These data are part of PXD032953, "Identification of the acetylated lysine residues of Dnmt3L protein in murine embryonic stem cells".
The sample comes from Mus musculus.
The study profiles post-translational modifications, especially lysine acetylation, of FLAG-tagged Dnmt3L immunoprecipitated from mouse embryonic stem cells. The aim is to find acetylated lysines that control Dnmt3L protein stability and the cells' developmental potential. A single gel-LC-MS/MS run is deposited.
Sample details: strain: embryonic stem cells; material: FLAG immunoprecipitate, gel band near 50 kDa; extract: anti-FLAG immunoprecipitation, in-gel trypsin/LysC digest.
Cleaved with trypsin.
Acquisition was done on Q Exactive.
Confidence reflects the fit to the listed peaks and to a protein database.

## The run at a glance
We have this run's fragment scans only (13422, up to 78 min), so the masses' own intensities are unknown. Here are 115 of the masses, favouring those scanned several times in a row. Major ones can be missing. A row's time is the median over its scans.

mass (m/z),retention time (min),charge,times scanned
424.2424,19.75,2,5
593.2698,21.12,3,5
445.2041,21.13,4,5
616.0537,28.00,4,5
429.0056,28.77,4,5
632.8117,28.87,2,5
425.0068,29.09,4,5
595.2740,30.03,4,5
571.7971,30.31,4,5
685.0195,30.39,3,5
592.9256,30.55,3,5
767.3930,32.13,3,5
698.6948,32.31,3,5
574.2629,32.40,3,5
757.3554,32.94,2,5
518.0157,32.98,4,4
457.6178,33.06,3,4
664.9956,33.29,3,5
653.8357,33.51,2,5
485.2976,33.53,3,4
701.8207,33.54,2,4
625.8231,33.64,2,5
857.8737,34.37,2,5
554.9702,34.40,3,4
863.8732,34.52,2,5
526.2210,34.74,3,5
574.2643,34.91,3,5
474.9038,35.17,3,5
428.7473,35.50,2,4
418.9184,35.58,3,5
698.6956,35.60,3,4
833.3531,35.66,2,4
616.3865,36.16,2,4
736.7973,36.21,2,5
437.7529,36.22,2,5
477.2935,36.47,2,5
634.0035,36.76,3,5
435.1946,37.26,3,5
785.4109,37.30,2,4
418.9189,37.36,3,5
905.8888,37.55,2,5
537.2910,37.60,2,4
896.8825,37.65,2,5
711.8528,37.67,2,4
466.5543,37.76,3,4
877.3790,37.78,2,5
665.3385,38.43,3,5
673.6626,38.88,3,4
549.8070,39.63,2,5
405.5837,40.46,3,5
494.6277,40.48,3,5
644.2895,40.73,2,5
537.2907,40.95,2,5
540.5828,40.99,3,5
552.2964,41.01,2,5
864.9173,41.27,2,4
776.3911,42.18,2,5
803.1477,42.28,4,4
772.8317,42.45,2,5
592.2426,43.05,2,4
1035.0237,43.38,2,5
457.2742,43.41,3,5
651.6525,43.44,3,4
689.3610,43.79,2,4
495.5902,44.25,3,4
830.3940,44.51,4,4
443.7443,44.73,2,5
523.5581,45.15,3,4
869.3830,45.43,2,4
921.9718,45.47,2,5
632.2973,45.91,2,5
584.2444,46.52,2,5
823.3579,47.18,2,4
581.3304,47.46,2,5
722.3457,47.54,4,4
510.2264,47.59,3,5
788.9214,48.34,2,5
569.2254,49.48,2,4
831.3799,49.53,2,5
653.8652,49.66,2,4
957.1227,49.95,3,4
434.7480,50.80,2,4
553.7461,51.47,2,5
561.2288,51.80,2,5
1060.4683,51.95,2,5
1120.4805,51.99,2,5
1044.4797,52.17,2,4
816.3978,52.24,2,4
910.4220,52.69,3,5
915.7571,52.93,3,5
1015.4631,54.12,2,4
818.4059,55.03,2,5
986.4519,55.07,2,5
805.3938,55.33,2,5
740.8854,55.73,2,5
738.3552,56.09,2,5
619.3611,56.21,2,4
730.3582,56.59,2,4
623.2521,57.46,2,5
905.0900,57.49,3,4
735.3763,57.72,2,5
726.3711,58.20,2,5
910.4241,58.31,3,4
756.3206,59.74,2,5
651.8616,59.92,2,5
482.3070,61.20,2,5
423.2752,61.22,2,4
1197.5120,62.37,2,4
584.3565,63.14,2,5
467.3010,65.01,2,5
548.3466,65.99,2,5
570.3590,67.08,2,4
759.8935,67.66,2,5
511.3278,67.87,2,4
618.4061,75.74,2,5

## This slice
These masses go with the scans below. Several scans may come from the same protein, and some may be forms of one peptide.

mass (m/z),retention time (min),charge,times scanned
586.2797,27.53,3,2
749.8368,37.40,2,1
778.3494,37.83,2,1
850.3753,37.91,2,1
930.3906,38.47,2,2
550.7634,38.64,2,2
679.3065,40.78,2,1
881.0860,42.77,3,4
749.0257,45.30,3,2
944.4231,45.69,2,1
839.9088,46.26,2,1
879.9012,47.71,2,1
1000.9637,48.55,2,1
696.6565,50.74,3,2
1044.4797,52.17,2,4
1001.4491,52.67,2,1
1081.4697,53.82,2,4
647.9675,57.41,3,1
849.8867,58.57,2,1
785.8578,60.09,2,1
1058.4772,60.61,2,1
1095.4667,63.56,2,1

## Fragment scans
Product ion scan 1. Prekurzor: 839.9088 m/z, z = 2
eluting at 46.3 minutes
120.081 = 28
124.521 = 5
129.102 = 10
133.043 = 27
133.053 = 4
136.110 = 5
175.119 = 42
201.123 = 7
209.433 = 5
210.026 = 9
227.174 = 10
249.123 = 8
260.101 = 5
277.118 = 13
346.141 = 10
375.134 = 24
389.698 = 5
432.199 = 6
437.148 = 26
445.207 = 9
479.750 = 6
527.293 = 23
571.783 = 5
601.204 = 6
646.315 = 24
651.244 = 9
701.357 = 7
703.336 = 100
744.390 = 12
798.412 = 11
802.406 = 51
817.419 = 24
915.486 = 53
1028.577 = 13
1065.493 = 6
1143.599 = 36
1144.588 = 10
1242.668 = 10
Proposed sequence: FEC(+57.02)VDILVGPGTSER
ID confidence: high, 99%
Not ruled out: -
Peak identities:
120.081 = 28 F immonium
124.521 = 5 ?
129.102 = 10 ?
133.043 = 27 C(cam) immonium
133.053 = 4 ?
136.110 = 5 ?
175.119 = 42 y1
201.123 = 7 ?
209.433 = 5 ?
210.026 = 9 ?
227.174 = 10 int(IL)
249.123 = 8 a2
260.101 = 5 ?
277.118 = 13 b2
346.141 = 10 ?
375.134 = 24 int(C(+57.02)VD)
389.698 = 5 ?
432.199 = 6 ?
437.148 = 26 b3
445.207 = 9 ?
479.750 = 6 ?
527.293 = 23 ?
571.783 = 5 ?
601.204 = 6 ?
646.315 = 24 y6
651.244 = 9 b5
701.357 = 7 ?
703.336 = 100 y7
744.390 = 12 ?
798.412 = 11 ?
802.406 = 51 y8
817.419 = 24 ?
915.486 = 53 y9
1028.577 = 13 y10
1065.493 = 6 ?
1143.599 = 36 y11
1144.588 = 10 ?
1242.668 = 10 y12

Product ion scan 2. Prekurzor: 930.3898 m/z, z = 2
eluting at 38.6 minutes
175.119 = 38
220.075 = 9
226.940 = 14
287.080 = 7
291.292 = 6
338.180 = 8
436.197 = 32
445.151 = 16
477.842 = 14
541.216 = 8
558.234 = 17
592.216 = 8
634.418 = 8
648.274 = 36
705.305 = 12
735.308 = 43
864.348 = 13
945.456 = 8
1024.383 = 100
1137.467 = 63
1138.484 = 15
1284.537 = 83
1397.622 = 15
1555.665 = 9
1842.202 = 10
Proposed sequence: C(+57.02)SGGTLFIC(+57.02)ESPDC(+57.02)TR
ID confidence: high, 99%
Not ruled out: -
Peak identities:
175.119 = 38 y1
220.075 = 9 a2
226.940 = 14 ?
287.080 = 7 b3-H2O
291.292 = 6 ?
338.180 = 8 ?
436.197 = 32 y3
445.151 = 16 b5-H2O
477.842 = 14 ?
541.216 = 8 ?
558.234 = 17 b6-H2O
592.216 = 8 ?
634.418 = 8 ?
648.274 = 36 y5
705.305 = 12 b7-H2O
735.308 = 43 y6
864.348 = 13 y7
945.456 = 8 ?
1024.383 = 100 y8
1137.467 = 63 y9
1138.484 = 15 ?
1284.537 = 83 y10
1397.622 = 15 y11
1555.665 = 9 y13
1842.202 = 10 ?

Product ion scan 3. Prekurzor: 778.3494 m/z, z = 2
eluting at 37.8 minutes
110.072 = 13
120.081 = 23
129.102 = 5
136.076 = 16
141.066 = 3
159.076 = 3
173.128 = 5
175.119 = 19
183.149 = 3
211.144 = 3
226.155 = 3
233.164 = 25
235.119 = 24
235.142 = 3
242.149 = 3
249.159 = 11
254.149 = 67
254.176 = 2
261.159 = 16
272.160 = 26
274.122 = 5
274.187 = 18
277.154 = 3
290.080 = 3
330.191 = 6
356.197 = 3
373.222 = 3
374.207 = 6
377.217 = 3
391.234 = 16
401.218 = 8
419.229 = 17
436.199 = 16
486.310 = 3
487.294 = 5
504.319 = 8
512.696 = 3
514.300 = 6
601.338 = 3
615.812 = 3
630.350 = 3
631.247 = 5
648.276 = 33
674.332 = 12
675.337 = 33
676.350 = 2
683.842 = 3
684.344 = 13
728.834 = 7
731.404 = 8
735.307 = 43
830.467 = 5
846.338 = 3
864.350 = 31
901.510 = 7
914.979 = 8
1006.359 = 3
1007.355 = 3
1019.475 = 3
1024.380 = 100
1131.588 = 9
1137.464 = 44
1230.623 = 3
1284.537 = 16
Against scan 2, the neutral mass is about 304.08 Da lighter. The peaks in common include scan 2's y1, y3, y5, y6, y7, y8, y9 and y10.
Proposed sequence: GTLFIC(+57.02)ESPDC(+57.02)TR
ID confidence: high, 99%
Not ruled out: -
Peak identities:
110.072 = 13 ?
120.081 = 23 F immonium
129.102 = 5 ?
136.076 = 16 ?
141.066 = 3 b2-H2O
159.076 = 3 b2
173.128 = 5 ?
175.119 = 19 y1
183.149 = 3 ?
211.144 = 3 ?
226.155 = 3 ?
233.164 = 25 int(LF-CO)
235.119 = 24 ?
235.142 = 3 ?
242.149 = 3 ?
249.159 = 11 ?
254.149 = 67 b3-H2O
254.176 = 2 ?
261.159 = 16 int(LF)
272.160 = 26 b3
274.122 = 5 int(IC(+57.02))
274.187 = 18 ?
277.154 = 3 ?
290.080 = 3 int(C(+57.02)E)
330.191 = 6 ?
356.197 = 3 ?
373.222 = 3 ?
374.207 = 6 ?
377.217 = 3 ?
391.234 = 16 a4
401.218 = 8 b4-H2O
419.229 = 17 b4
436.199 = 16 y3
486.310 = 3 ?
487.294 = 5 ?
504.319 = 8 ?
512.696 = 3 y8++
514.300 = 6 b5-H2O
601.338 = 3 ?
615.812 = 3 ?
630.350 = 3 ?
631.247 = 5 y5-NH3
648.276 = 33 y5
674.332 = 12 b6-H2O
675.337 = 33 ?
676.350 = 2 ?
683.842 = 3 ?
684.344 = 13 ?
728.834 = 7 ?
731.404 = 8 ?
735.307 = 43 y6
830.467 = 5 ?
846.338 = 3 y7-H2O
864.350 = 31 y7
901.510 = 7 ?
914.979 = 8 ?
1006.359 = 3 ?
1007.355 = 3 y8-NH3
1019.475 = 3 ?
1024.380 = 100 y8
1131.588 = 9 ?
1137.464 = 44 y9
1230.623 = 3 ?
1284.537 = 16 y10

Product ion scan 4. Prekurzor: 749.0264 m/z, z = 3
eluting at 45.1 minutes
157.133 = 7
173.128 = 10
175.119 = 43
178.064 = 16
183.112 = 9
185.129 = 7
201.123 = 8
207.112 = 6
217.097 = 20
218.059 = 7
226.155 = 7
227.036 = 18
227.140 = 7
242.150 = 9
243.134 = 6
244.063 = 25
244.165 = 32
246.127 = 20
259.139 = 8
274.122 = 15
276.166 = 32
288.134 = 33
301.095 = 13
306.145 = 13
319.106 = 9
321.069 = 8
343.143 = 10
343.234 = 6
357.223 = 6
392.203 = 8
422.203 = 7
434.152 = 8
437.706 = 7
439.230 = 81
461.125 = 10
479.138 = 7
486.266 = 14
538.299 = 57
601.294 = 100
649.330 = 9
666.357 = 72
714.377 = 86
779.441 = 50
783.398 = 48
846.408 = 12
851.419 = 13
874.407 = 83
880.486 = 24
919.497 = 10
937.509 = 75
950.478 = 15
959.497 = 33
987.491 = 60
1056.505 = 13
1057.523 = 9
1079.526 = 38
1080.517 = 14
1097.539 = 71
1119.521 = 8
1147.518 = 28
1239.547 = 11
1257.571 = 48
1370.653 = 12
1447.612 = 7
Proposed sequence: RSIEDIC(+57.02)LC(+57.02)C(+57.02)GTLQVYTR selected as M+1
ID confidence: high, 99%
Not ruled out: -
Peak identities:
157.133 = 7 ?
173.128 = 10 int(SI-CO)
175.119 = 43 y1
178.064 = 16 ?
183.112 = 9 int(SI-H2O)
185.129 = 7 ?
201.123 = 8 int(SI)
207.112 = 6 ?
217.097 = 20 ?
218.059 = 7 int(C(+57.02)G)
226.155 = 7 ?
227.036 = 18 ?
227.140 = 7 ?
242.150 = 9 int(LQ)
243.134 = 6 int(IE)
244.063 = 25 ?
244.165 = 32 ?
246.127 = 20 int(IC(+57.02)-CO)
259.139 = 8 y2-NH3
274.122 = 15 int(IC(+57.02))
276.166 = 32 y2
288.134 = 33 ?
301.095 = 13 int(C(+57.02)GT-H2O)
306.145 = 13 ?
319.106 = 9 int(C(+57.02)GT)
321.069 = 8 int(C(+57.02)C(+57.02))
343.143 = 10 ?
343.234 = 6 ?
357.223 = 6 b3
392.203 = 8 ?
422.203 = 7 y3-NH3
434.152 = 8 int(C(+57.02)LC(+57.02))
437.706 = 7 b7++
439.230 = 81 y3
461.125 = 10 ?
479.138 = 7 int(C(+57.02)C(+57.02)GT)
486.266 = 14 b4
538.299 = 57 y4
601.294 = 100 b5
649.330 = 9 y5-NH3
666.357 = 72 y5
714.377 = 86 b6
779.441 = 50 y6
783.398 = 48 ?
846.408 = 12 a7
851.419 = 13 ?
874.407 = 83 b7
880.486 = 24 y7
919.497 = 10 y8-H2O
937.509 = 75 y8
950.478 = 15 ?
959.497 = 33 a8
987.491 = 60 b8
1056.505 = 13 ?
1057.523 = 9 ?
1079.526 = 38 y9-H2O
1080.517 = 14 y9-NH3
1097.539 = 71 y9
1119.521 = 8 a9
1147.518 = 28 b9
1239.547 = 11 ?
1257.571 = 48 y10
1370.653 = 12 y11
1447.612 = 7 b12-H2O

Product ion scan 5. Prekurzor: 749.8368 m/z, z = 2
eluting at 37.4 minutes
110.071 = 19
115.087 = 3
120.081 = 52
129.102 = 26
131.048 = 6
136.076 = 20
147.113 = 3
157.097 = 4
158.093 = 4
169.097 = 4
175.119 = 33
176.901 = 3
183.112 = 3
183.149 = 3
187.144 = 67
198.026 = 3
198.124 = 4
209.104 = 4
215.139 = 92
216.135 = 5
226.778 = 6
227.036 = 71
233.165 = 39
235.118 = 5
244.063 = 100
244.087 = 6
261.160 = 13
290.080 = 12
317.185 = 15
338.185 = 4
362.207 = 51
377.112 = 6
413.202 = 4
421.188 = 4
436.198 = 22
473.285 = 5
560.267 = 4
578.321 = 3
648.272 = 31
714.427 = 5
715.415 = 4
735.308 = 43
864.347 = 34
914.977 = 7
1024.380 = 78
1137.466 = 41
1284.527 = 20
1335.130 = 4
Compared with scan 3, the neutral mass is about 57.03 Da lighter. Recurring here: that scan's y1, y3, y5, y6, y7, y8, y9 and y10. Shifted by that mass: scan 3's b3 to 215.139 (b2 here), b4 to 362.207 (b3 here).
Proposed sequence: TLFIC(+57.02)ESPDC(+57.02)TR
ID confidence: high, 99%
Not ruled out: -
Peak identities:
110.071 = 19 ?
115.087 = 3 ?
120.081 = 52 F immonium
129.102 = 26 ?
131.048 = 6 ?
136.076 = 20 ?
147.113 = 3 ?
157.097 = 4 ?
158.093 = 4 y1-NH3
169.097 = 4 ?
175.119 = 33 y1
176.901 = 3 ?
183.112 = 3 ?
183.149 = 3 ?
187.144 = 67 a2
198.026 = 3 ?
198.124 = 4 ?
209.104 = 4 ?
215.139 = 92 b2
216.135 = 5 ?
226.778 = 6 ?
227.036 = 71 ?
233.165 = 39 int(LF-CO)
235.118 = 5 ?
244.063 = 100 ?
244.087 = 6 ?
261.160 = 13 int(LF)
290.080 = 12 int(C(+57.02)E)
317.185 = 15 ?
338.185 = 4 ?
362.207 = 51 b3
377.112 = 6 int(C(+57.02)ES)
413.202 = 4 ?
421.188 = 4 int(FIC(+57.02))
436.198 = 22 y3
473.285 = 5 ?
560.267 = 4 ?
578.321 = 3 ?
648.272 = 31 y5
714.427 = 5 ?
715.415 = 4 ?
735.308 = 43 y6
864.347 = 34 y7
914.977 = 7 ?
1024.380 = 78 y8
1137.466 = 41 y9
1284.527 = 20 y10
1335.130 = 4 ?

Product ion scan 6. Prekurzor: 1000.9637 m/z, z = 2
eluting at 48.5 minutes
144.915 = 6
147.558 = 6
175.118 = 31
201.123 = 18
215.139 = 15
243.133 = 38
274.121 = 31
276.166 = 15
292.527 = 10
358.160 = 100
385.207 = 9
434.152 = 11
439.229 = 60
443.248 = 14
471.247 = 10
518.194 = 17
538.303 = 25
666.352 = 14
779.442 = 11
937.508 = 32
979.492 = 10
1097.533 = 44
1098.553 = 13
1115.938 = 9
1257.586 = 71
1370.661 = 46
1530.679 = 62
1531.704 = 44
Proposed sequence: IEDIC(+57.02)LC(+57.02)C(+57.02)GTLQVYTR
ID confidence: high, 99%
Not ruled out: -
Peak identities:
144.915 = 6 ?
147.558 = 6 ?
175.118 = 31 y1
201.123 = 18 ?
215.139 = 15 a2
243.133 = 38 b2
274.121 = 31 int(IC(+57.02))
276.166 = 15 y2
292.527 = 10 ?
358.160 = 100 b3
385.207 = 9 ?
434.152 = 11 int(C(+57.02)LC(+57.02))
439.229 = 60 y3
443.248 = 14 a4
471.247 = 10 b4
518.194 = 17 int(EDIC(+57.02))
538.303 = 25 y4
666.352 = 14 y5
779.442 = 11 y6
937.508 = 32 y8
979.492 = 10 ?
1097.533 = 44 y9
1098.553 = 13 ?
1115.938 = 9 ?
1257.586 = 71 y10
1370.661 = 46 y11
1530.679 = 62 y12
1531.704 = 44 ?

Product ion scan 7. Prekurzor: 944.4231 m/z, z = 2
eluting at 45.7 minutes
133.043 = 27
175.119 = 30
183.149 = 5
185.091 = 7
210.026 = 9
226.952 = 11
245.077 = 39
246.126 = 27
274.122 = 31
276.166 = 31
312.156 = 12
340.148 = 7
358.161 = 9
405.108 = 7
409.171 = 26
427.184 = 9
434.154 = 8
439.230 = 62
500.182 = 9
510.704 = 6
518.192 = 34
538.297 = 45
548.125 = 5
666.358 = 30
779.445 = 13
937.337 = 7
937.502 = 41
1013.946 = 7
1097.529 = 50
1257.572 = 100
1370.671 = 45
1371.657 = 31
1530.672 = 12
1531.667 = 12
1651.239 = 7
Relative to scan 6, the neutral mass is about 113.08 Da lighter. Recurring here: scan 6's y4, y5, y6, y8, y9, y10, y11 and y12. Moved by the same mass: scan 6's b3 to 245.077 (b2 here), b4 to 358.161 (b3 here).
Proposed sequence: EDIC(+57.02)LC(+57.02)C(+57.02)GTLQVYTR
ID confidence: high, 99%
Not ruled out: -
Peak identities:
133.043 = 27 C(cam) immonium
175.119 = 30 y1
183.149 = 5 ?
185.091 = 7 ?
210.026 = 9 ?
226.952 = 11 ?
245.077 = 39 b2
246.126 = 27 int(IC(+57.02)-CO)
274.122 = 31 int(IC(+57.02))
276.166 = 31 y2
312.156 = 12 ?
340.148 = 7 b3-H2O
358.161 = 9 b3
405.108 = 7 ?
409.171 = 26 ?
427.184 = 9 ?
434.154 = 8 int(C(+57.02)LC(+57.02))
439.230 = 62 y3
500.182 = 9 b4-H2O
510.704 = 6 ?
518.192 = 34 b4
538.297 = 45 y4
548.125 = 5 ?
666.358 = 30 y5
779.445 = 13 y6
937.337 = 7 ?
937.502 = 41 y8
1013.946 = 7 ?
1097.529 = 50 y9
1257.572 = 100 y10
1370.671 = 45 y11
1371.657 = 31 ?
1530.672 = 12 y12
1531.667 = 12 y12 13C
1651.239 = 7 ?

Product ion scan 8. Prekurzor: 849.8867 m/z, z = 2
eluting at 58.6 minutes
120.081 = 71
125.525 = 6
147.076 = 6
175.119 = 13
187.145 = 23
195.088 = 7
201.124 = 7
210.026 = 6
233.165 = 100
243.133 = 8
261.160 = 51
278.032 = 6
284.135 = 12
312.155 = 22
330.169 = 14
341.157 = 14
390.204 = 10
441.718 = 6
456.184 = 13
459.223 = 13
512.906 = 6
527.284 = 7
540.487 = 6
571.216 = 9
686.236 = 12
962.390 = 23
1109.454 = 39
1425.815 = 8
Proposed sequence: FLESLFLYDDDGHQ
ID confidence: high, 99%
Not ruled out: -
Peak identities:
120.081 = 71 F immonium
125.525 = 6 ?
147.076 = 6 y1
175.119 = 13 ?
187.145 = 23 ?
195.088 = 7 int(GH)
201.124 = 7 int(SL)
210.026 = 6 ?
233.165 = 100 a2
243.133 = 8 int(LE)
261.160 = 51 b2
278.032 = 6 ?
284.135 = 12 y2
312.155 = 22 int(LES-H2O)
330.169 = 14 int(LES)
341.157 = 14 y3
390.204 = 10 b3
441.718 = 6 ?
456.184 = 13 y4
459.223 = 13 b4-H2O
512.906 = 6 ?
527.284 = 7 ?
540.487 = 6 ?
571.216 = 9 y5
686.236 = 12 y6
962.390 = 23 y8
1109.454 = 39 y9
1425.815 = 8 ?

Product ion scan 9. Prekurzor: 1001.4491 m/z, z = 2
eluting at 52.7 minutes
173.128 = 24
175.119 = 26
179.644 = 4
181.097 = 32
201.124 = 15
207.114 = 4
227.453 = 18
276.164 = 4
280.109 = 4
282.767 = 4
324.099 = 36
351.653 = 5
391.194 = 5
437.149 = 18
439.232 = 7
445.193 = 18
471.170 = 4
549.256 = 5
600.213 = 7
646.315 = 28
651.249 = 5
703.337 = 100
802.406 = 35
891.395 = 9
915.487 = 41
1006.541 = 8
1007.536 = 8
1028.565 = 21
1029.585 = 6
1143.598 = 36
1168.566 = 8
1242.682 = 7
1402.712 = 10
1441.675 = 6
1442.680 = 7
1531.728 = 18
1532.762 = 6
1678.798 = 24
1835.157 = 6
Compared with scan 1, this peptide measures about 323.08 Da heavier. The peaks in common include that scan's y1, y6, y7, y8, y9, y10, y11 and y12.
Proposed sequence: YC(+57.02)FEC(+57.02)VDILVGPGTSER
ID confidence: high, 99%
Not ruled out: -
Peak identities:
173.128 = 24 ?
175.119 = 26 y1
179.644 = 4 ?
181.097 = 32 ?
201.124 = 15 ?
207.114 = 4 ?
227.453 = 18 ?
276.164 = 4 ?
280.109 = 4 ?
282.767 = 4 ?
324.099 = 36 b2
351.653 = 5 ?
391.194 = 5 y3
437.149 = 18 int(C(+57.02)FE)
439.232 = 7 ?
445.193 = 18 ?
471.170 = 4 b3
549.256 = 5 y5
600.213 = 7 b4
646.315 = 28 y6
651.249 = 5 ?
703.337 = 100 y7
802.406 = 35 y8
891.395 = 9 ?
915.487 = 41 y9
1006.541 = 8 ?
1007.536 = 8 ?
1028.565 = 21 y10
1029.585 = 6 ?
1143.598 = 36 y11
1168.566 = 8 ?
1242.682 = 7 y12
1402.712 = 10 y13
1441.675 = 6 ?
1442.680 = 7 ?
1531.728 = 18 y14
1532.762 = 6 ?
1678.798 = 24 y15
1835.157 = 6 ?

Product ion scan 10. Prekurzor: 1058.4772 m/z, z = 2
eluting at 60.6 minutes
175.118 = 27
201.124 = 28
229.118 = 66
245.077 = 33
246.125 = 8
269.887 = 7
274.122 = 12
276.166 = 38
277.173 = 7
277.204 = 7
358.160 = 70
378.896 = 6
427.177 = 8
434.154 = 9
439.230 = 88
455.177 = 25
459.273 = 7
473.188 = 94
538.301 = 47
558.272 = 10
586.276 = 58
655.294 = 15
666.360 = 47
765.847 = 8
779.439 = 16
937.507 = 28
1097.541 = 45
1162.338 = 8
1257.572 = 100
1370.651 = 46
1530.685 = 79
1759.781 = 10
Relative to scan 6, this peptide measures about 115.03 Da heavier. The peaks in common include scan 6's y4, y5, y6, y8, y9, y10, y11 and y12. Shifted by that mass: that scan's b2 to 358.160 (b3 here), b3 to 473.188 (b4 here), b4 to 586.276 (b5 here).
Proposed sequence: (+27.99)-SIEDIC(+57.02)LC(+57.02)C(+57.02)GTLQVYTR
ID confidence: low, 55%
Not ruled out: S(+27.99)IEDIC(+57.02)LC(+57.02)C(+57.02)GTLQVYTR [very low, 30%]; something unlisted [very low, 15%]
The doubt is over which residue is modified.
Peak identities, assuming the first:
175.118 = 27 y1
201.124 = 28 a2
229.118 = 66 b2
245.077 = 33 int(ED)
246.125 = 8 int(IC(+57.02)-CO)
269.887 = 7 ?
274.122 = 12 int(IC(+57.02))
276.166 = 38 y2
277.173 = 7 ?
277.204 = 7 ?
358.160 = 70 b3
378.896 = 6 ?
427.177 = 8 ?
434.154 = 9 int(C(+57.02)LC(+57.02))
439.230 = 88 y3
455.177 = 25 b4-H2O
459.273 = 7 ?
473.188 = 94 b4
538.301 = 47 y4
558.272 = 10 ?
586.276 = 58 b5
655.294 = 15 ?
666.360 = 47 y5
765.847 = 8 y12++
779.439 = 16 y6
937.507 = 28 y8
1097.541 = 45 y9
1162.338 = 8 ?
1257.572 = 100 y10
1370.651 = 46 y11
1530.685 = 79 y12
1759.781 = 10 ?

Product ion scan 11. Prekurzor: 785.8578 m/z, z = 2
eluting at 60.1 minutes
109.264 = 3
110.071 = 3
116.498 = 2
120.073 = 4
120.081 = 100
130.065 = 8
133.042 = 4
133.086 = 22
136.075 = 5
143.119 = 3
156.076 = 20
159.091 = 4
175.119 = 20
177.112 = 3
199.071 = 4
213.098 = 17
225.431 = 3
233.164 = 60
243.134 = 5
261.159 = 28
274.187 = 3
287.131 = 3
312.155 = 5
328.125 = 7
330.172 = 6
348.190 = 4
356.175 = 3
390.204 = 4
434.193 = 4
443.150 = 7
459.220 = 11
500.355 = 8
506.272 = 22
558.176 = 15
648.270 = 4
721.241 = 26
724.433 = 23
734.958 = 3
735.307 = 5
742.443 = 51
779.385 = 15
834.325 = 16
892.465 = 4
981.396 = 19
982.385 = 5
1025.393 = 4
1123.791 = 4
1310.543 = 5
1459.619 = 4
Relative to scan 8, this peptide measures about 128.06 Da lighter. Recurring here: that scan's b2 and b3. Moved by the same mass: that scan's y2 to 156.076 (y1 here), y3 to 213.098 (y2 here), y4 to 328.125 (y3 here), y5 to 443.150 (y4 here), y6 to 558.176 (y5 here).
Proposed sequence: FLESLFLYDDDGH
ID confidence: high, 99%
Not ruled out: -
Peak identities:
109.264 = 3 ?
110.071 = 3 H immonium
116.498 = 2 ?
120.073 = 4 ?
120.081 = 100 F immonium
130.065 = 8 ?
133.042 = 4 ?
133.086 = 22 ?
136.075 = 5 Y immonium
143.119 = 3 ?
156.076 = 20 y1
159.091 = 4 ?
175.119 = 20 ?
177.112 = 3 ?
199.071 = 4 ?
213.098 = 17 y2
225.431 = 3 ?
233.164 = 60 a2
243.134 = 5 int(LE)
261.159 = 28 b2
274.187 = 3 ?
287.131 = 3 ?
312.155 = 5 ?
328.125 = 7 y3
330.172 = 6 ?
348.190 = 4 int(SLF)
356.175 = 3 ?
390.204 = 4 b3
434.193 = 4 ?
443.150 = 7 y4
459.220 = 11 b4-H2O
500.355 = 8 ?
506.272 = 22 ?
558.176 = 15 y5
648.270 = 4 ?
721.241 = 26 y6
724.433 = 23 ?
734.958 = 3 ?
735.307 = 5 ?
742.443 = 51 ?
779.385 = 15 ?
834.325 = 16 y7
892.465 = 4 ?
981.396 = 19 y8
982.385 = 5 ?
1025.393 = 4 ?
1123.791 = 4 ?
1310.543 = 5 y11
1459.619 = 4 ?

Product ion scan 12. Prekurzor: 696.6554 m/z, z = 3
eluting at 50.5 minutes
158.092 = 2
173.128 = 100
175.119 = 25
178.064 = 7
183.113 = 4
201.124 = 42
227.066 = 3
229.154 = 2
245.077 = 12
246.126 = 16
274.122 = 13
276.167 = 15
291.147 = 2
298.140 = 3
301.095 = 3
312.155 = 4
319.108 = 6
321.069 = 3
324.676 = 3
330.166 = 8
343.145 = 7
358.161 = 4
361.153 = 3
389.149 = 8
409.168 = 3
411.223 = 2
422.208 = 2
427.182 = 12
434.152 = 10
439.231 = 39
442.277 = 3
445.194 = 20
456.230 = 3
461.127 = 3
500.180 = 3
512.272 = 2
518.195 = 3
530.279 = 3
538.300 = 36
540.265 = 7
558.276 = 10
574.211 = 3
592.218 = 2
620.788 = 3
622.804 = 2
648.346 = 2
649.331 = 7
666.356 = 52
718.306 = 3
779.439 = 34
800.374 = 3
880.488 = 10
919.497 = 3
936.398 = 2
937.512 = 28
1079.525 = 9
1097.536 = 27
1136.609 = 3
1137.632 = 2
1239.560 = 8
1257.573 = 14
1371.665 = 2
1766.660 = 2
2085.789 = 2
Relative to scan 6, the neutral mass is about 87.03 Da heavier. Shared peaks include scan 6's y2, y3, y4, y5, y6, y8, y9 and y10. Moved by the same mass: that scan's b2 to 330.166 (b3 here), b3 to 445.194 (b4 here), b4 to 558.276 (b5 here).
Proposed sequence: SIEDIC(+57.02)LC(+57.02)C(+57.02)GTLQVYTR
ID confidence: high, 99%
Not ruled out: -
Peak identities:
158.092 = 2 y1-NH3
173.128 = 100 a2
175.119 = 25 y1
178.064 = 7 ?
183.113 = 4 b2-H2O
201.124 = 42 b2
227.066 = 3 int(ED-H2O)
229.154 = 2 ?
245.077 = 12 int(ED)
246.126 = 16 int(IC(+57.02)-CO)
274.122 = 13 int(IC(+57.02))
276.167 = 15 y2
291.147 = 2 ?
298.140 = 3 ?
301.095 = 3 int(C(+57.02)GT-H2O)
312.155 = 4 b3-H2O
319.108 = 6 int(C(+57.02)GT)
321.069 = 3 int(C(+57.02)C(+57.02))
324.676 = 3 y5-H2O++
330.166 = 8 b3
343.145 = 7 ?
358.161 = 4 int(IED)
361.153 = 3 ?
389.149 = 8 int(DIC(+57.02))
409.168 = 3 ?
411.223 = 2 ?
422.208 = 2 y3-NH3
427.182 = 12 b4-H2O
434.152 = 10 int(C(+57.02)LC(+57.02))
439.231 = 39 y3
442.277 = 3 ?
445.194 = 20 b4
456.230 = 3 ?
461.127 = 3 ?
500.180 = 3 ?
512.272 = 2 ?
518.195 = 3 ?
530.279 = 3 a5
538.300 = 36 y4
540.265 = 7 b5-H2O
558.276 = 10 b5
574.211 = 3 ?
592.218 = 2 ?
620.788 = 3 ?
622.804 = 2 ?
648.346 = 2 y5-H2O
649.331 = 7 y5-NH3
666.356 = 52 y5
718.306 = 3 b6
779.439 = 34 y6
800.374 = 3 ?
880.488 = 10 y7
919.497 = 3 y8-H2O
936.398 = 2 ?
937.512 = 28 y8
1079.525 = 9 y9-H2O
1097.536 = 27 y9
1136.609 = 3 ?
1137.632 = 2 ?
1239.560 = 8 y10-H2O
1257.573 = 14 y10
1371.665 = 2 ?
1766.660 = 2 ?
2085.789 = 2 ?

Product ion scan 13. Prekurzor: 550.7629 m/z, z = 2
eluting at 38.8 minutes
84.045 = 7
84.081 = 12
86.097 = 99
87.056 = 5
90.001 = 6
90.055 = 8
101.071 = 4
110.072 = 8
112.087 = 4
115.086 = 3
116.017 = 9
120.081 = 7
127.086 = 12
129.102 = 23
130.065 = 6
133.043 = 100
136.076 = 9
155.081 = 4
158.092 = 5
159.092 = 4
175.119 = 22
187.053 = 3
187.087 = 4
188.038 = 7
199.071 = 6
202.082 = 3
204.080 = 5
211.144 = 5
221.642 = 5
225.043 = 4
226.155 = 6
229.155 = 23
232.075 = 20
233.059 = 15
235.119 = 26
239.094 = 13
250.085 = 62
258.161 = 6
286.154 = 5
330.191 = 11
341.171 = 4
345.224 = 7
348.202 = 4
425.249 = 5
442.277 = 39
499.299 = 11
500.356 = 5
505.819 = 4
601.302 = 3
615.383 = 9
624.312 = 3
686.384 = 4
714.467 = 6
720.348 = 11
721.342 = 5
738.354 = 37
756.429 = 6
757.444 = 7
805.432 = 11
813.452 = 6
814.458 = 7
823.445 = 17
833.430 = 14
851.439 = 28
Proposed sequence: HPLFEGGLC(+57.02)A
ID confidence: high, 99%
Not ruled out: -
Peak identities:
84.045 = 7 E-H2O immonium
84.081 = 12 ?
86.097 = 99 L/I immonium
87.056 = 5 ?
90.001 = 6 ?
90.055 = 8 y1
101.071 = 4 ?
110.072 = 8 H immonium
112.087 = 4 ?
115.086 = 3 ?
116.017 = 9 ?
120.081 = 7 F immonium
127.086 = 12 ?
129.102 = 23 ?
130.065 = 6 ?
133.043 = 100 C(cam) immonium
136.076 = 9 ?
155.081 = 4 ?
158.092 = 5 ?
159.092 = 4 ?
175.119 = 22 ?
187.053 = 3 ?
187.087 = 4 ?
188.038 = 7 ?
199.071 = 6 ?
202.082 = 3 ?
204.080 = 5 ?
211.144 = 5 ?
221.642 = 5 ?
225.043 = 4 ?
226.155 = 6 ?
229.155 = 23 ?
232.075 = 20 y2-H2O
233.059 = 15 ?
235.119 = 26 b2
239.094 = 13 ?
250.085 = 62 y2
258.161 = 6 ?
286.154 = 5 ?
330.191 = 11 b3-H2O
341.171 = 4 b6++
345.224 = 7 ?
348.202 = 4 b3
425.249 = 5 ?
442.277 = 39 ?
499.299 = 11 ?
500.356 = 5 ?
505.819 = 4 ?
601.302 = 3 ?
615.383 = 9 ?
624.312 = 3 b5
686.384 = 4 ?
714.467 = 6 ?
720.348 = 11 b7-H2O
721.342 = 5 ?
738.354 = 37 b7
756.429 = 6 ?
757.444 = 7 ?
805.432 = 11 ?
813.452 = 6 ?
814.458 = 7 ?
823.445 = 17 a8
833.430 = 14 b8-H2O
851.439 = 28 b8

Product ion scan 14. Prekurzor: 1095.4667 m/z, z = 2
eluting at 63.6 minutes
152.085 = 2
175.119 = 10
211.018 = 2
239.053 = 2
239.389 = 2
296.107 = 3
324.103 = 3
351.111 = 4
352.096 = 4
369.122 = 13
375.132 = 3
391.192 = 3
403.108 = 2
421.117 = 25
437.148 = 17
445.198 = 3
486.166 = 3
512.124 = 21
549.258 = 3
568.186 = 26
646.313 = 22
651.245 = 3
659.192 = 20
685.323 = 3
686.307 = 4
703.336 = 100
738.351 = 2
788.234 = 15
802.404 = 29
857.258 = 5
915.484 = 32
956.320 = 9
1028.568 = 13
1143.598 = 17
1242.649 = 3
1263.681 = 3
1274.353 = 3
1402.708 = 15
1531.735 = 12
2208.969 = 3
Compared with scan 9, the neutral mass is about 188.04 Da heavier. Recurring here: scan 9's y6, y7, y8, y9, y10, y11, y13 and y14. Moved by the same mass: scan 9's b2 to 512.124 (b3 here), b3 to 659.192 (b4 here), b4 to 788.234 (b5 here).
Proposed sequence: (+27.99)-C(+57.02)YC(+57.02)FEC(+57.02)VDILVGPGTSER
ID confidence: fairly high, 90%
Not ruled out: -
Peak identities:
152.085 = 2 ?
175.119 = 10 y1
211.018 = 2 ?
239.053 = 2 ?
239.389 = 2 ?
296.107 = 3 ?
324.103 = 3 a2
351.111 = 4 ?
352.096 = 4 b2
369.122 = 13 ?
375.132 = 3 int(C(+57.02)VD)
391.192 = 3 y3
403.108 = 2 ?
421.117 = 25 ?
437.148 = 17 int(C(+57.02)FE)
445.198 = 3 ?
486.166 = 3 ?
512.124 = 21 b3
549.258 = 3 y5
568.186 = 26 ?
646.313 = 22 y6
651.245 = 3 ?
659.192 = 20 b4
685.323 = 3 y7-H2O
686.307 = 4 y7-NH3
703.336 = 100 y7
738.351 = 2 ?
788.234 = 15 b5
802.404 = 29 y8
857.258 = 5 ?
915.484 = 32 y9
956.320 = 9 ?
1028.568 = 13 y10
1143.598 = 17 y11
1242.649 = 3 y12
1263.681 = 3 ?
1274.353 = 3 ?
1402.708 = 15 y13
1531.735 = 12 y14
2208.969 = 3 ?

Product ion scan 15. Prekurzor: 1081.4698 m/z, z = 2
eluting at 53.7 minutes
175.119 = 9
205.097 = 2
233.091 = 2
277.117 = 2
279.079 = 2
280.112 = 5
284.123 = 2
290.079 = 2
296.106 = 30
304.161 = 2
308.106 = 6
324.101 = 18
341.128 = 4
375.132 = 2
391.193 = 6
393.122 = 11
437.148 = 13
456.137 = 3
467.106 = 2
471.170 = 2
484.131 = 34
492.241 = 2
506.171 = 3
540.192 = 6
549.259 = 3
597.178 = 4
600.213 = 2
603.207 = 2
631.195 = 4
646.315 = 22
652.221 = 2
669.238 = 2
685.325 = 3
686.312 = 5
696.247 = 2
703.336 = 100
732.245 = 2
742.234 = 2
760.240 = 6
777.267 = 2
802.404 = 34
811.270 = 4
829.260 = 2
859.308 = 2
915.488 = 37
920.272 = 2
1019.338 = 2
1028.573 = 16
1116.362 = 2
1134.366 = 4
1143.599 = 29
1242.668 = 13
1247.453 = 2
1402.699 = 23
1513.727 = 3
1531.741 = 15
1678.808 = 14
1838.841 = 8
Compared with scan 14, this peptide measures about 27.99 Da lighter. Recurring here: that scan's y7, y8, y9, y10, y11, y12, y13 and y14. Shifted by that mass: scan 14's b2 to 324.101, b3 to 484.131, b4 to 631.195, b5 to 760.240.
Proposed sequence: C(+57.02)YC(+57.02)FEC(+57.02)VDILVGPGTSER
ID confidence: high, 99%
Not ruled out: -
Peak identities:
175.119 = 9 y1
205.097 = 2 ?
233.091 = 2 ?
277.117 = 2 int(FE)
279.079 = 2 ?
280.112 = 5 int(C(+57.02)F-CO)
284.123 = 2 ?
290.079 = 2 int(EC(+57.02))
296.106 = 30 a2
304.161 = 2 y2
308.106 = 6 int(C(+57.02)F)
324.101 = 18 b2
341.128 = 4 ?
375.132 = 2 int(C(+57.02)VD)
391.193 = 6 y3
393.122 = 11 ?
437.148 = 13 int(C(+57.02)FE)
456.137 = 3 a3
467.106 = 2 ?
471.170 = 2 int(YC(+57.02)F)
484.131 = 34 b3
492.241 = 2 y4
506.171 = 3 ?
540.192 = 6 ?
549.259 = 3 y5
597.178 = 4 int(C(+57.02)FEC(+57.02))
600.213 = 2 int(YC(+57.02)FE)
603.207 = 2 a4
631.195 = 4 b4
646.315 = 22 y6
652.221 = 2 ?
669.238 = 2 ?
685.325 = 3 y7-H2O
686.312 = 5 y7-NH3
696.247 = 2 ?
703.336 = 100 y7
732.245 = 2 a5
742.234 = 2 b5-H2O
760.240 = 6 b5
777.267 = 2 ?
802.404 = 34 y8
811.270 = 4 ?
829.260 = 2 ?
859.308 = 2 ?
915.488 = 37 y9
920.272 = 2 b6
1019.338 = 2 b7
1028.573 = 16 y10
1116.362 = 2 b8-H2O
1134.366 = 4 b8
1143.599 = 29 y11
1242.668 = 13 y12
1247.453 = 2 b9
1402.699 = 23 y13
1513.727 = 3 y14-H2O
1531.741 = 15 y14
1678.808 = 14 y15
1838.841 = 8 y16

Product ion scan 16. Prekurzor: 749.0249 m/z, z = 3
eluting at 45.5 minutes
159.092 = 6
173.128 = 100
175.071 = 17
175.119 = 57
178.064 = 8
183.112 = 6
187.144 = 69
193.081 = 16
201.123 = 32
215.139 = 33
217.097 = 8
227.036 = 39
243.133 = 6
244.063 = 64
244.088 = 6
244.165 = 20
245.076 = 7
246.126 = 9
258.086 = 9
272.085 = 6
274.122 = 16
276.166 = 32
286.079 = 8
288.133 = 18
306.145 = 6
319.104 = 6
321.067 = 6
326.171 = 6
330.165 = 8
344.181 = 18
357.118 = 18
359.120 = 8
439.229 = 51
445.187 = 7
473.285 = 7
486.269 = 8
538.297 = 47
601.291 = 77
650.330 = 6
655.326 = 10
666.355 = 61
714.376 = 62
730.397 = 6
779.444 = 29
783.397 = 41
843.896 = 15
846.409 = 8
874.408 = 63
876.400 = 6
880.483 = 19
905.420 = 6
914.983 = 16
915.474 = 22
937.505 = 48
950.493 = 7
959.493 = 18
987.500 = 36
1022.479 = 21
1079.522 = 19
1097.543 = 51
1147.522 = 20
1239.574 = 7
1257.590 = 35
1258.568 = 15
Proposed sequence: RSIEDIC(+57.02)LC(+57.02)C(+57.02)GTLQVYTR selected as M+1
ID confidence: high, 99%
Not ruled out: -
Peak identities:
159.092 = 6 ?
173.128 = 100 int(SI-CO)
175.071 = 17 ?
175.119 = 57 y1
178.064 = 8 ?
183.112 = 6 int(SI-H2O)
187.144 = 69 int(TL-CO)
193.081 = 16 ?
201.123 = 32 int(SI)
215.139 = 33 int(TL)
217.097 = 8 ?
227.036 = 39 ?
243.133 = 6 int(IE)
244.063 = 64 ?
244.088 = 6 ?
244.165 = 20 ?
245.076 = 7 int(ED)
246.126 = 9 int(IC(+57.02)-CO)
258.086 = 9 ?
272.085 = 6 ?
274.122 = 16 int(IC(+57.02))
276.166 = 32 y2
286.079 = 8 ?
288.133 = 18 ?
306.145 = 6 ?
319.104 = 6 int(C(+57.02)GT)
321.067 = 6 int(C(+57.02)C(+57.02))
326.171 = 6 ?
330.165 = 8 int(SIE)
344.181 = 18 ?
357.118 = 18 ?
359.120 = 8 ?
439.229 = 51 y3
445.187 = 7 ?
473.285 = 7 ?
486.269 = 8 b4
538.297 = 47 y4
601.291 = 77 b5
650.330 = 6 ?
655.326 = 10 ?
666.355 = 61 y5
714.376 = 62 b6
730.397 = 6 ?
779.444 = 29 y6
783.397 = 41 ?
843.896 = 15 ?
846.409 = 8 a7
874.408 = 63 b7
876.400 = 6 ?
880.483 = 19 y7
905.420 = 6 ?
914.983 = 16 ?
915.474 = 22 ?
937.505 = 48 y8
950.493 = 7 ?
959.493 = 18 a8
987.500 = 36 b8
1022.479 = 21 ?
1079.522 = 19 y9-H2O
1097.543 = 51 y9
1147.522 = 20 b9
1239.574 = 7 y10-H2O
1257.590 = 35 ?
1258.568 = 15 ?

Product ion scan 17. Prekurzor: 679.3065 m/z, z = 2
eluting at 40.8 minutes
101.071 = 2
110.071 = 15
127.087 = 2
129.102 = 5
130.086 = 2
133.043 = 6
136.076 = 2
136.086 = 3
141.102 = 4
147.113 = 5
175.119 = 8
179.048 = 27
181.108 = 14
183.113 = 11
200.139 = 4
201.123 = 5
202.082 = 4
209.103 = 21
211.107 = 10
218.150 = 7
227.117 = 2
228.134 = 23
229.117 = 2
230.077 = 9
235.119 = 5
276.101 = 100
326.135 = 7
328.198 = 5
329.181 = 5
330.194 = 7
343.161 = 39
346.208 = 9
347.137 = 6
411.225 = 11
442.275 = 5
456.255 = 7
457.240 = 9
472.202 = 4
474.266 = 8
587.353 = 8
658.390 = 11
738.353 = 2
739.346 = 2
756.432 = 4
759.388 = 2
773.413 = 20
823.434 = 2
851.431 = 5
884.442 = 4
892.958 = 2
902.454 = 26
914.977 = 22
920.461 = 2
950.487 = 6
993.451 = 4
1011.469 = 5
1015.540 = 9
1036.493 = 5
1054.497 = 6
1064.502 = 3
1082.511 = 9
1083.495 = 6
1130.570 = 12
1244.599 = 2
Compared with scan 13, this peptide measures about 257.09 Da heavier. The peaks in common include scan 13's b2, b7 and b8. Moved by the same mass: scan 13's y1 to 347.137 (y3 here).
Proposed sequence: HPLFEGGLC(+57.02)APC(+57.02)
ID confidence: high, 99%
Not ruled out: -
Peak identities:
101.071 = 2 ?
110.071 = 15 H immonium
127.087 = 2 ?
129.102 = 5 ?
130.086 = 2 ?
133.043 = 6 C(cam) immonium
136.076 = 2 ?
136.086 = 3 ?
141.102 = 4 ?
147.113 = 5 ?
175.119 = 8 ?
179.048 = 27 y1
181.108 = 14 ?
183.113 = 11 ?
200.139 = 4 ?
201.123 = 5 ?
202.082 = 4 ?
209.103 = 21 ?
211.107 = 10 ?
218.150 = 7 ?
227.117 = 2 ?
228.134 = 23 int(GGL)
229.117 = 2 ?
230.077 = 9 ?
235.119 = 5 b2
276.101 = 100 y2
326.135 = 7 ?
328.198 = 5 ?
329.181 = 5 ?
330.194 = 7 b3-H2O
343.161 = 39 ?
346.208 = 9 ?
347.137 = 6 y3
411.225 = 11 ?
442.275 = 5 ?
456.255 = 7 ?
457.240 = 9 ?
472.202 = 4 ?
474.266 = 8 ?
587.353 = 8 ?
658.390 = 11 ?
738.353 = 2 b7
739.346 = 2 ?
756.432 = 4 ?
759.388 = 2 ?
773.413 = 20 ?
823.434 = 2 ?
851.431 = 5 b8
884.442 = 4 ?
892.958 = 2 ?
902.454 = 26 ?
914.977 = 22 ?
920.461 = 2 ?
950.487 = 6 ?
993.451 = 4 b9-H2O
1011.469 = 5 b9
1015.540 = 9 ?
1036.493 = 5 ?
1054.497 = 6 ?
1064.502 = 3 b10-H2O
1082.511 = 9 b10
1083.495 = 6 ?
1130.570 = 12 ?
1244.599 = 2 ?

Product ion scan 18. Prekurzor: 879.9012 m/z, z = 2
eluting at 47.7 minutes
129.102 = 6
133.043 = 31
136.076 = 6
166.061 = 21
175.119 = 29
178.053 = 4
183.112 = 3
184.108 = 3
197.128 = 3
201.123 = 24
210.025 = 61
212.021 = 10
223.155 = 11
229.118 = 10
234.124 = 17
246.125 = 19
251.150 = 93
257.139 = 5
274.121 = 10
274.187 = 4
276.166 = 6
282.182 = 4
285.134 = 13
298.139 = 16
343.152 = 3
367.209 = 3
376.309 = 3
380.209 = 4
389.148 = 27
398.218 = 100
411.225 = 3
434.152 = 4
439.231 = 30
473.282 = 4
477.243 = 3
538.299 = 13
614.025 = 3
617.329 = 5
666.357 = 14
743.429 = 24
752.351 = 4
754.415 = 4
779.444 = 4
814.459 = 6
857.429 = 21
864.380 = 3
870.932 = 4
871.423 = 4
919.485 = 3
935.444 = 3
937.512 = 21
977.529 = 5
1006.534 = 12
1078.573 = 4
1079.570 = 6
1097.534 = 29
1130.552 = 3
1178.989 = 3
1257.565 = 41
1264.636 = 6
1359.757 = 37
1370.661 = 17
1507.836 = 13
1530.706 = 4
Compared with scan 7, this peptide measures about 129.04 Da lighter. Recurring here: scan 7's y4, y5, y6, y8, y9, y10, y11 and y12. Shifted by that mass: scan 7's b3 to 229.118 (b2 here), b4 to 389.148 (b3 here).
Proposed sequence: DIC(+57.02)LC(+57.02)C(+57.02)GTLQVYTR
ID confidence: high, 99%
Not ruled out: -
Peak identities:
129.102 = 6 ?
133.043 = 31 C(cam) immonium
136.076 = 6 Y immonium
166.061 = 21 ?
175.119 = 29 y1
178.053 = 4 ?
183.112 = 3 ?
184.108 = 3 ?
197.128 = 3 ?
201.123 = 24 a2
210.025 = 61 ?
212.021 = 10 ?
223.155 = 11 ?
229.118 = 10 b2
234.124 = 17 ?
246.125 = 19 ?
251.150 = 93 ?
257.139 = 5 ?
274.121 = 10 ?
274.187 = 4 ?
276.166 = 6 y2
282.182 = 4 ?
285.134 = 13 ?
298.139 = 16 ?
343.152 = 3 ?
367.209 = 3 ?
376.309 = 3 ?
380.209 = 4 ?
389.148 = 27 b3
398.218 = 100 ?
411.225 = 3 ?
434.152 = 4 int(C(+57.02)LC(+57.02))
439.231 = 30 y3
473.282 = 4 ?
477.243 = 3 ?
538.299 = 13 y4
614.025 = 3 ?
617.329 = 5 ?
666.357 = 14 y5
743.429 = 24 ?
752.351 = 4 ?
754.415 = 4 ?
779.444 = 4 y6
814.459 = 6 ?
857.429 = 21 ?
864.380 = 3 ?
870.932 = 4 ?
871.423 = 4 ?
919.485 = 3 ?
935.444 = 3 ?
937.512 = 21 y8
977.529 = 5 ?
1006.534 = 12 ?
1078.573 = 4 ?
1079.570 = 6 ?
1097.534 = 29 y9
1130.552 = 3 ?
1178.989 = 3 ?
1257.565 = 41 y10
1264.636 = 6 ?
1359.757 = 37 ?
1370.661 = 17 y11
1507.836 = 13 ?
1530.706 = 4 y12

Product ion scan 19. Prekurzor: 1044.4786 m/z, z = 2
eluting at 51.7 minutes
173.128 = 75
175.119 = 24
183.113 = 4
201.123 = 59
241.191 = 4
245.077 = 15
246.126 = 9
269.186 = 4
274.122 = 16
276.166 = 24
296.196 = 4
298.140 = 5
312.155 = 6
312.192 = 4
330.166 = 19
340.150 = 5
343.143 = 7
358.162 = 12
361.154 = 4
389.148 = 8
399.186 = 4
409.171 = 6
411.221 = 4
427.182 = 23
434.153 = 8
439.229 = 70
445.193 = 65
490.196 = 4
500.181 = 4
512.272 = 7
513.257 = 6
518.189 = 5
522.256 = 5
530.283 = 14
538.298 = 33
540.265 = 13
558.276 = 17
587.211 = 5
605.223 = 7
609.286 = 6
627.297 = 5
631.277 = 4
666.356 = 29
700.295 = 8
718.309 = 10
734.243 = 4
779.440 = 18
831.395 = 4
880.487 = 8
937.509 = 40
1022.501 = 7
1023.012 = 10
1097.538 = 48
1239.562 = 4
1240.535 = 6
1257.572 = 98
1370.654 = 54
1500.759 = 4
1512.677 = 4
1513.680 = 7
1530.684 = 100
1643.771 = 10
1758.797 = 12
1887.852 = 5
The same neutral mass as scan 12, in a different charge state. Shared peaks include that scan's y3, y4, y5, y6, y7, y8, y9 and y10.
Proposed sequence: SIEDIC(+57.02)LC(+57.02)C(+57.02)GTLQVYTR
ID confidence: high, 99%
Not ruled out: -
Peak identities:
173.128 = 75 a2
175.119 = 24 y1
183.113 = 4 b2-H2O
201.123 = 59 b2
241.191 = 4 ?
245.077 = 15 int(ED)
246.126 = 9 int(IC(+57.02)-CO)
269.186 = 4 ?
274.122 = 16 int(IC(+57.02))
276.166 = 24 y2
296.196 = 4 ?
298.140 = 5 ?
312.155 = 6 b3-H2O
312.192 = 4 ?
330.166 = 19 b3
340.150 = 5 int(IED-H2O)
343.143 = 7 ?
358.162 = 12 int(IED)
361.154 = 4 ?
389.148 = 8 int(DIC(+57.02))
399.186 = 4 ?
409.171 = 6 ?
411.221 = 4 ?
427.182 = 23 b4-H2O
434.153 = 8 int(C(+57.02)LC(+57.02))
439.229 = 70 y3
445.193 = 65 b4
490.196 = 4 ?
500.181 = 4 ?
512.272 = 7 ?
513.257 = 6 ?
518.189 = 5 int(EDIC(+57.02))
522.256 = 5 ?
530.283 = 14 a5
538.298 = 33 y4
540.265 = 13 b5-H2O
558.276 = 17 b5
587.211 = 5 ?
605.223 = 7 ?
609.286 = 6 ?
627.297 = 5 ?
631.277 = 4 ?
666.356 = 29 y5
700.295 = 8 b6-H2O
718.309 = 10 b6
734.243 = 4 ?
779.440 = 18 y6
831.395 = 4 b7
880.487 = 8 y7
937.509 = 40 y8
1022.501 = 7 ?
1023.012 = 10 ?
1097.538 = 48 y9
1239.562 = 4 y10-H2O
1240.535 = 6 y10-NH3
1257.572 = 98 y10
1370.654 = 54 y11
1500.759 = 4 ?
1512.677 = 4 y12-H2O
1513.680 = 7 y12-H2O 13C
1530.684 = 100 y12
1643.771 = 10 y13
1758.797 = 12 y14
1887.852 = 5 y15

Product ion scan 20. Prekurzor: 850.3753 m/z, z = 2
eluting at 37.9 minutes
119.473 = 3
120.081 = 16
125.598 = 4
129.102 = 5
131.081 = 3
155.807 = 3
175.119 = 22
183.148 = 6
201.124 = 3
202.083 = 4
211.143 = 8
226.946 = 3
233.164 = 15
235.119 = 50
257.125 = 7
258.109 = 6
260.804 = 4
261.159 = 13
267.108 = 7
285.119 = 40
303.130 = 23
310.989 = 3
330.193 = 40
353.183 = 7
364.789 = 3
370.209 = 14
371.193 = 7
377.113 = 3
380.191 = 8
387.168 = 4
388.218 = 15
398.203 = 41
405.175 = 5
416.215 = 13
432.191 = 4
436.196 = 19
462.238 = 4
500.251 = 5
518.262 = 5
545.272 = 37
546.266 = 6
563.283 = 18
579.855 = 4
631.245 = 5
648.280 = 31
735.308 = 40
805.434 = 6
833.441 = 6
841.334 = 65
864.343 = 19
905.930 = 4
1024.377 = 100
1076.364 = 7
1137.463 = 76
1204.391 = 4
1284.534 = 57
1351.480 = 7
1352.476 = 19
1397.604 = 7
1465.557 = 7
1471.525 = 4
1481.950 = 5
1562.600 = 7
Relative to scan 3, the neutral mass is about 144.05 Da heavier. The peaks in common include scan 3's y1, y3, y5, y6, y7, y8, y9 and y10. Moved by the same mass: scan 3's b2 to 303.130 (b4 here), b3 to 416.215 (b5 here), b4 to 563.283 (b6 here).
Proposed sequence: SGGTLFIC(+57.02)ESPDC(+57.02)TR
ID confidence: high, 99%
Not ruled out: -
Peak identities:
119.473 = 3 ?
120.081 = 16 F immonium
125.598 = 4 ?
129.102 = 5 ?
131.081 = 3 ?
155.807 = 3 ?
175.119 = 22 y1
183.148 = 6 ?
201.124 = 3 ?
202.083 = 4 b3
211.143 = 8 ?
226.946 = 3 ?
233.164 = 15 int(LF-CO)
235.119 = 50 ?
257.125 = 7 ?
258.109 = 6 ?
260.804 = 4 ?
261.159 = 13 int(LF)
267.108 = 7 ?
285.119 = 40 b4-H2O
303.130 = 23 b4
310.989 = 3 ?
330.193 = 40 ?
353.183 = 7 ?
364.789 = 3 ?
370.209 = 14 ?
371.193 = 7 ?
377.113 = 3 int(C(+57.02)ES)
380.191 = 8 ?
387.168 = 4 ?
388.218 = 15 a5
398.203 = 41 b5-H2O
405.175 = 5 ?
416.215 = 13 b5
432.191 = 4 ?
436.196 = 19 y3
462.238 = 4 ?
500.251 = 5 ?
518.262 = 5 ?
545.272 = 37 b6-H2O
546.266 = 6 ?
563.283 = 18 b6
579.855 = 4 ?
631.245 = 5 y5-NH3
648.280 = 31 y5
735.308 = 40 y6
805.434 = 6 ?
833.441 = 6 ?
841.334 = 65 ?
864.343 = 19 y7
905.930 = 4 ?
1024.377 = 100 y8
1076.364 = 7 ?
1137.463 = 76 y9
1204.391 = 4 ?
1284.534 = 57 y10
1351.480 = 7 ?
1352.476 = 19 ?
1397.604 = 7 y11
1465.557 = 7 ?
1471.525 = 4 ?
1481.950 = 5 ?
1562.600 = 7 ?

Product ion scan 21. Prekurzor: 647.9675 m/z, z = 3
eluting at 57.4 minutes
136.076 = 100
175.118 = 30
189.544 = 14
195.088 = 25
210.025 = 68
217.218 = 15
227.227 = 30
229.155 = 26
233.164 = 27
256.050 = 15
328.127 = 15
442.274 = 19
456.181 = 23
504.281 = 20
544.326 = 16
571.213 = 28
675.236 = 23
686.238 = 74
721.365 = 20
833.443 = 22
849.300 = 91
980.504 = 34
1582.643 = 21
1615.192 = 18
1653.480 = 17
Against scan 8, the neutral mass is about 243.12 Da heavier. The peaks in common include that scan's y4, y5 and y6. Moved by the same mass: scan 8's b2 to 504.281 (b4 here).
Proposed sequence: DKFLESLFLYDDDGHQ
ID confidence: fairly high, 90%
Not ruled out: -
Peak identities:
136.076 = 100 Y immonium
175.118 = 30 ?
189.544 = 14 ?
195.088 = 25 int(GH)
210.025 = 68 ?
217.218 = 15 ?
227.227 = 30 ?
229.155 = 26 ?
233.164 = 27 ?
256.050 = 15 ?
328.127 = 15 ?
442.274 = 19 ?
456.181 = 23 y4
504.281 = 20 b4
544.326 = 16 ?
571.213 = 28 y5
675.236 = 23 ?
686.238 = 74 y6
721.365 = 20 ?
833.443 = 22 b7
849.300 = 91 y7
980.504 = 34 b8
1582.643 = 21 ?
1615.192 = 18 ?
1653.480 = 17 ?

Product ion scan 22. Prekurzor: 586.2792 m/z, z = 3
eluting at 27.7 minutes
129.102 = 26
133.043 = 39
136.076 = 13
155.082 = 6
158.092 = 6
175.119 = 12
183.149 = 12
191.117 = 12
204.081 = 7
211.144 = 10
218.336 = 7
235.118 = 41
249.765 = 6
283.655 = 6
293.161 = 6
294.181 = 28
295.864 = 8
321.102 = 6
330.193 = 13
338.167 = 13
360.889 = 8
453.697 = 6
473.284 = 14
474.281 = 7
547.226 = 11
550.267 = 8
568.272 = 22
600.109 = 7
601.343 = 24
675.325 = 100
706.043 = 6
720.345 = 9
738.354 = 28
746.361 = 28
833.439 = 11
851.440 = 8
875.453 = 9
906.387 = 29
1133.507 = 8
Proposed sequence: HPLFEGGLC(+57.02)APC(+57.02)K(+27.99)DK
ID confidence: very low, 35%
Not ruled out: something unlisted [medium, 65%]
Peak identities:
129.102 = 26 y1-H2O
133.043 = 39 C(cam) immonium
136.076 = 13 ?
155.082 = 6 ?
158.092 = 6 ?
175.119 = 12 ?
183.149 = 12 int(PL-CO)
191.117 = 12 ?
204.081 = 7 ?
211.144 = 10 int(PL)
218.336 = 7 ?
235.118 = 41 b2
249.765 = 6 ?
283.655 = 6 ?
293.161 = 6 ?
294.181 = 28 ?
295.864 = 8 ?
321.102 = 6 ?
330.193 = 13 b3-H2O
338.167 = 13 y5++
360.889 = 8 ?
453.697 = 6 y7++
473.284 = 14 ?
474.281 = 7 ?
547.226 = 11 ?
550.267 = 8 ?
568.272 = 22 ?
600.109 = 7 ?
601.343 = 24 ?
675.325 = 100 y5
706.043 = 6 ?
720.345 = 9 b7-H2O
738.354 = 28 b7
746.361 = 28 y6
833.439 = 11 b8-H2O
851.440 = 8 b8
875.453 = 9 ?
906.387 = 29 y7
1133.507 = 8 y10

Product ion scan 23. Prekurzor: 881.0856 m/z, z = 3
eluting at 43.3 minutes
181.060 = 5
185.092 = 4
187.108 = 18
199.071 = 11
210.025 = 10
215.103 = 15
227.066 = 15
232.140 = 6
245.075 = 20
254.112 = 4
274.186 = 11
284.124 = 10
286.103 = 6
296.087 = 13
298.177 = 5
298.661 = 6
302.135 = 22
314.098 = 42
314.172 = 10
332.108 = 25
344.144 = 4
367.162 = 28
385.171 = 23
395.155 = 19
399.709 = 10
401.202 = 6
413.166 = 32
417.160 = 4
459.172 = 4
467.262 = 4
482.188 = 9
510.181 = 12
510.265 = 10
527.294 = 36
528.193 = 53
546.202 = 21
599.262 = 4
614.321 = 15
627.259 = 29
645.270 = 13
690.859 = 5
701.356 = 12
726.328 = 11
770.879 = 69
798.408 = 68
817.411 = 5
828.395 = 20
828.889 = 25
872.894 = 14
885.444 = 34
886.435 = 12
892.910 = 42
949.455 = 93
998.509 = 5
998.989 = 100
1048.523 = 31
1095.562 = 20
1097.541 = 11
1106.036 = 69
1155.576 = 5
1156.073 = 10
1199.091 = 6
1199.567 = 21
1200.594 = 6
Proposed sequence: no peptide assigned

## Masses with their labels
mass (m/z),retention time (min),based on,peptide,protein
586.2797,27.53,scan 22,HPLFEGGLC(+57.02)APC(+57.02)K(+27.99)DK (only a guess),"Dnmt3l, if the peptide is right"
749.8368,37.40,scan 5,TLFIC(+57.02)ESPDC(+57.02)TR,Dnmt3l
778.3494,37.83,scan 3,GTLFIC(+57.02)ESPDC(+57.02)TR,Dnmt3l
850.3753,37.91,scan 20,SGGTLFIC(+57.02)ESPDC(+57.02)TR,Dnmt3l
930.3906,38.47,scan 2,C(+57.02)SGGTLFIC(+57.02)ESPDC(+57.02)TR,Dnmt3l
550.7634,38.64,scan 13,HPLFEGGLC(+57.02)A,Dnmt3l
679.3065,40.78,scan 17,HPLFEGGLC(+57.02)APC(+57.02),Dnmt3l
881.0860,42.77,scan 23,unknown,-
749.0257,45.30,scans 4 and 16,RSIEDIC(+57.02)LC(+57.02)C(+57.02)GTLQVYTR selected as M+1,Dnmt3l
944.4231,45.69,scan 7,EDIC(+57.02)LC(+57.02)C(+57.02)GTLQVYTR,Dnmt3l
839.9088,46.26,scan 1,FEC(+57.02)VDILVGPGTSER,Dnmt3l
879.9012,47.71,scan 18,DIC(+57.02)LC(+57.02)C(+57.02)GTLQVYTR,Dnmt3l
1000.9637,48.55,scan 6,IEDIC(+57.02)LC(+57.02)C(+57.02)GTLQVYTR,Dnmt3l
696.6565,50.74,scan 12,SIEDIC(+57.02)LC(+57.02)C(+57.02)GTLQVYTR,Dnmt3l
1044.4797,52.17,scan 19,SIEDIC(+57.02)LC(+57.02)C(+57.02)GTLQVYTR,Dnmt3l
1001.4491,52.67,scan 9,YC(+57.02)FEC(+57.02)VDILVGPGTSER,Dnmt3l
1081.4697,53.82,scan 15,C(+57.02)YC(+57.02)FEC(+57.02)VDILVGPGTSER,Dnmt3l
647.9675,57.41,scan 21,DKFLESLFLYDDDGHQ,Dnmt3l
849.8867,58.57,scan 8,FLESLFLYDDDGHQ,Dnmt3l
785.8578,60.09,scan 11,FLESLFLYDDDGH,Dnmt3l
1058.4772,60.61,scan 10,(+27.99)-SIEDIC(+57.02)LC(+57.02)C(+57.02)GTLQVYTR (site uncertain),Dnmt3l
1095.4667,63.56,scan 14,(+27.99)-C(+57.02)YC(+57.02)FEC(+57.02)VDILVGPGTSER,Dnmt3l

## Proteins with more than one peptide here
- Scans 1, 2, 3, 4, 5, 6, 7, 8, 9, 10, 11, 12, 13, 14, 15, 16, 17, 18, 19, 20 and 21: 17 peptides of DNA (cytosine-5)-methyltransferase 3-like (Dnmt3l, Q9CWR8). These scans cover residues 81-110, 112-127 and 134-167 of its 421 residues. Scan 22 may belong here too.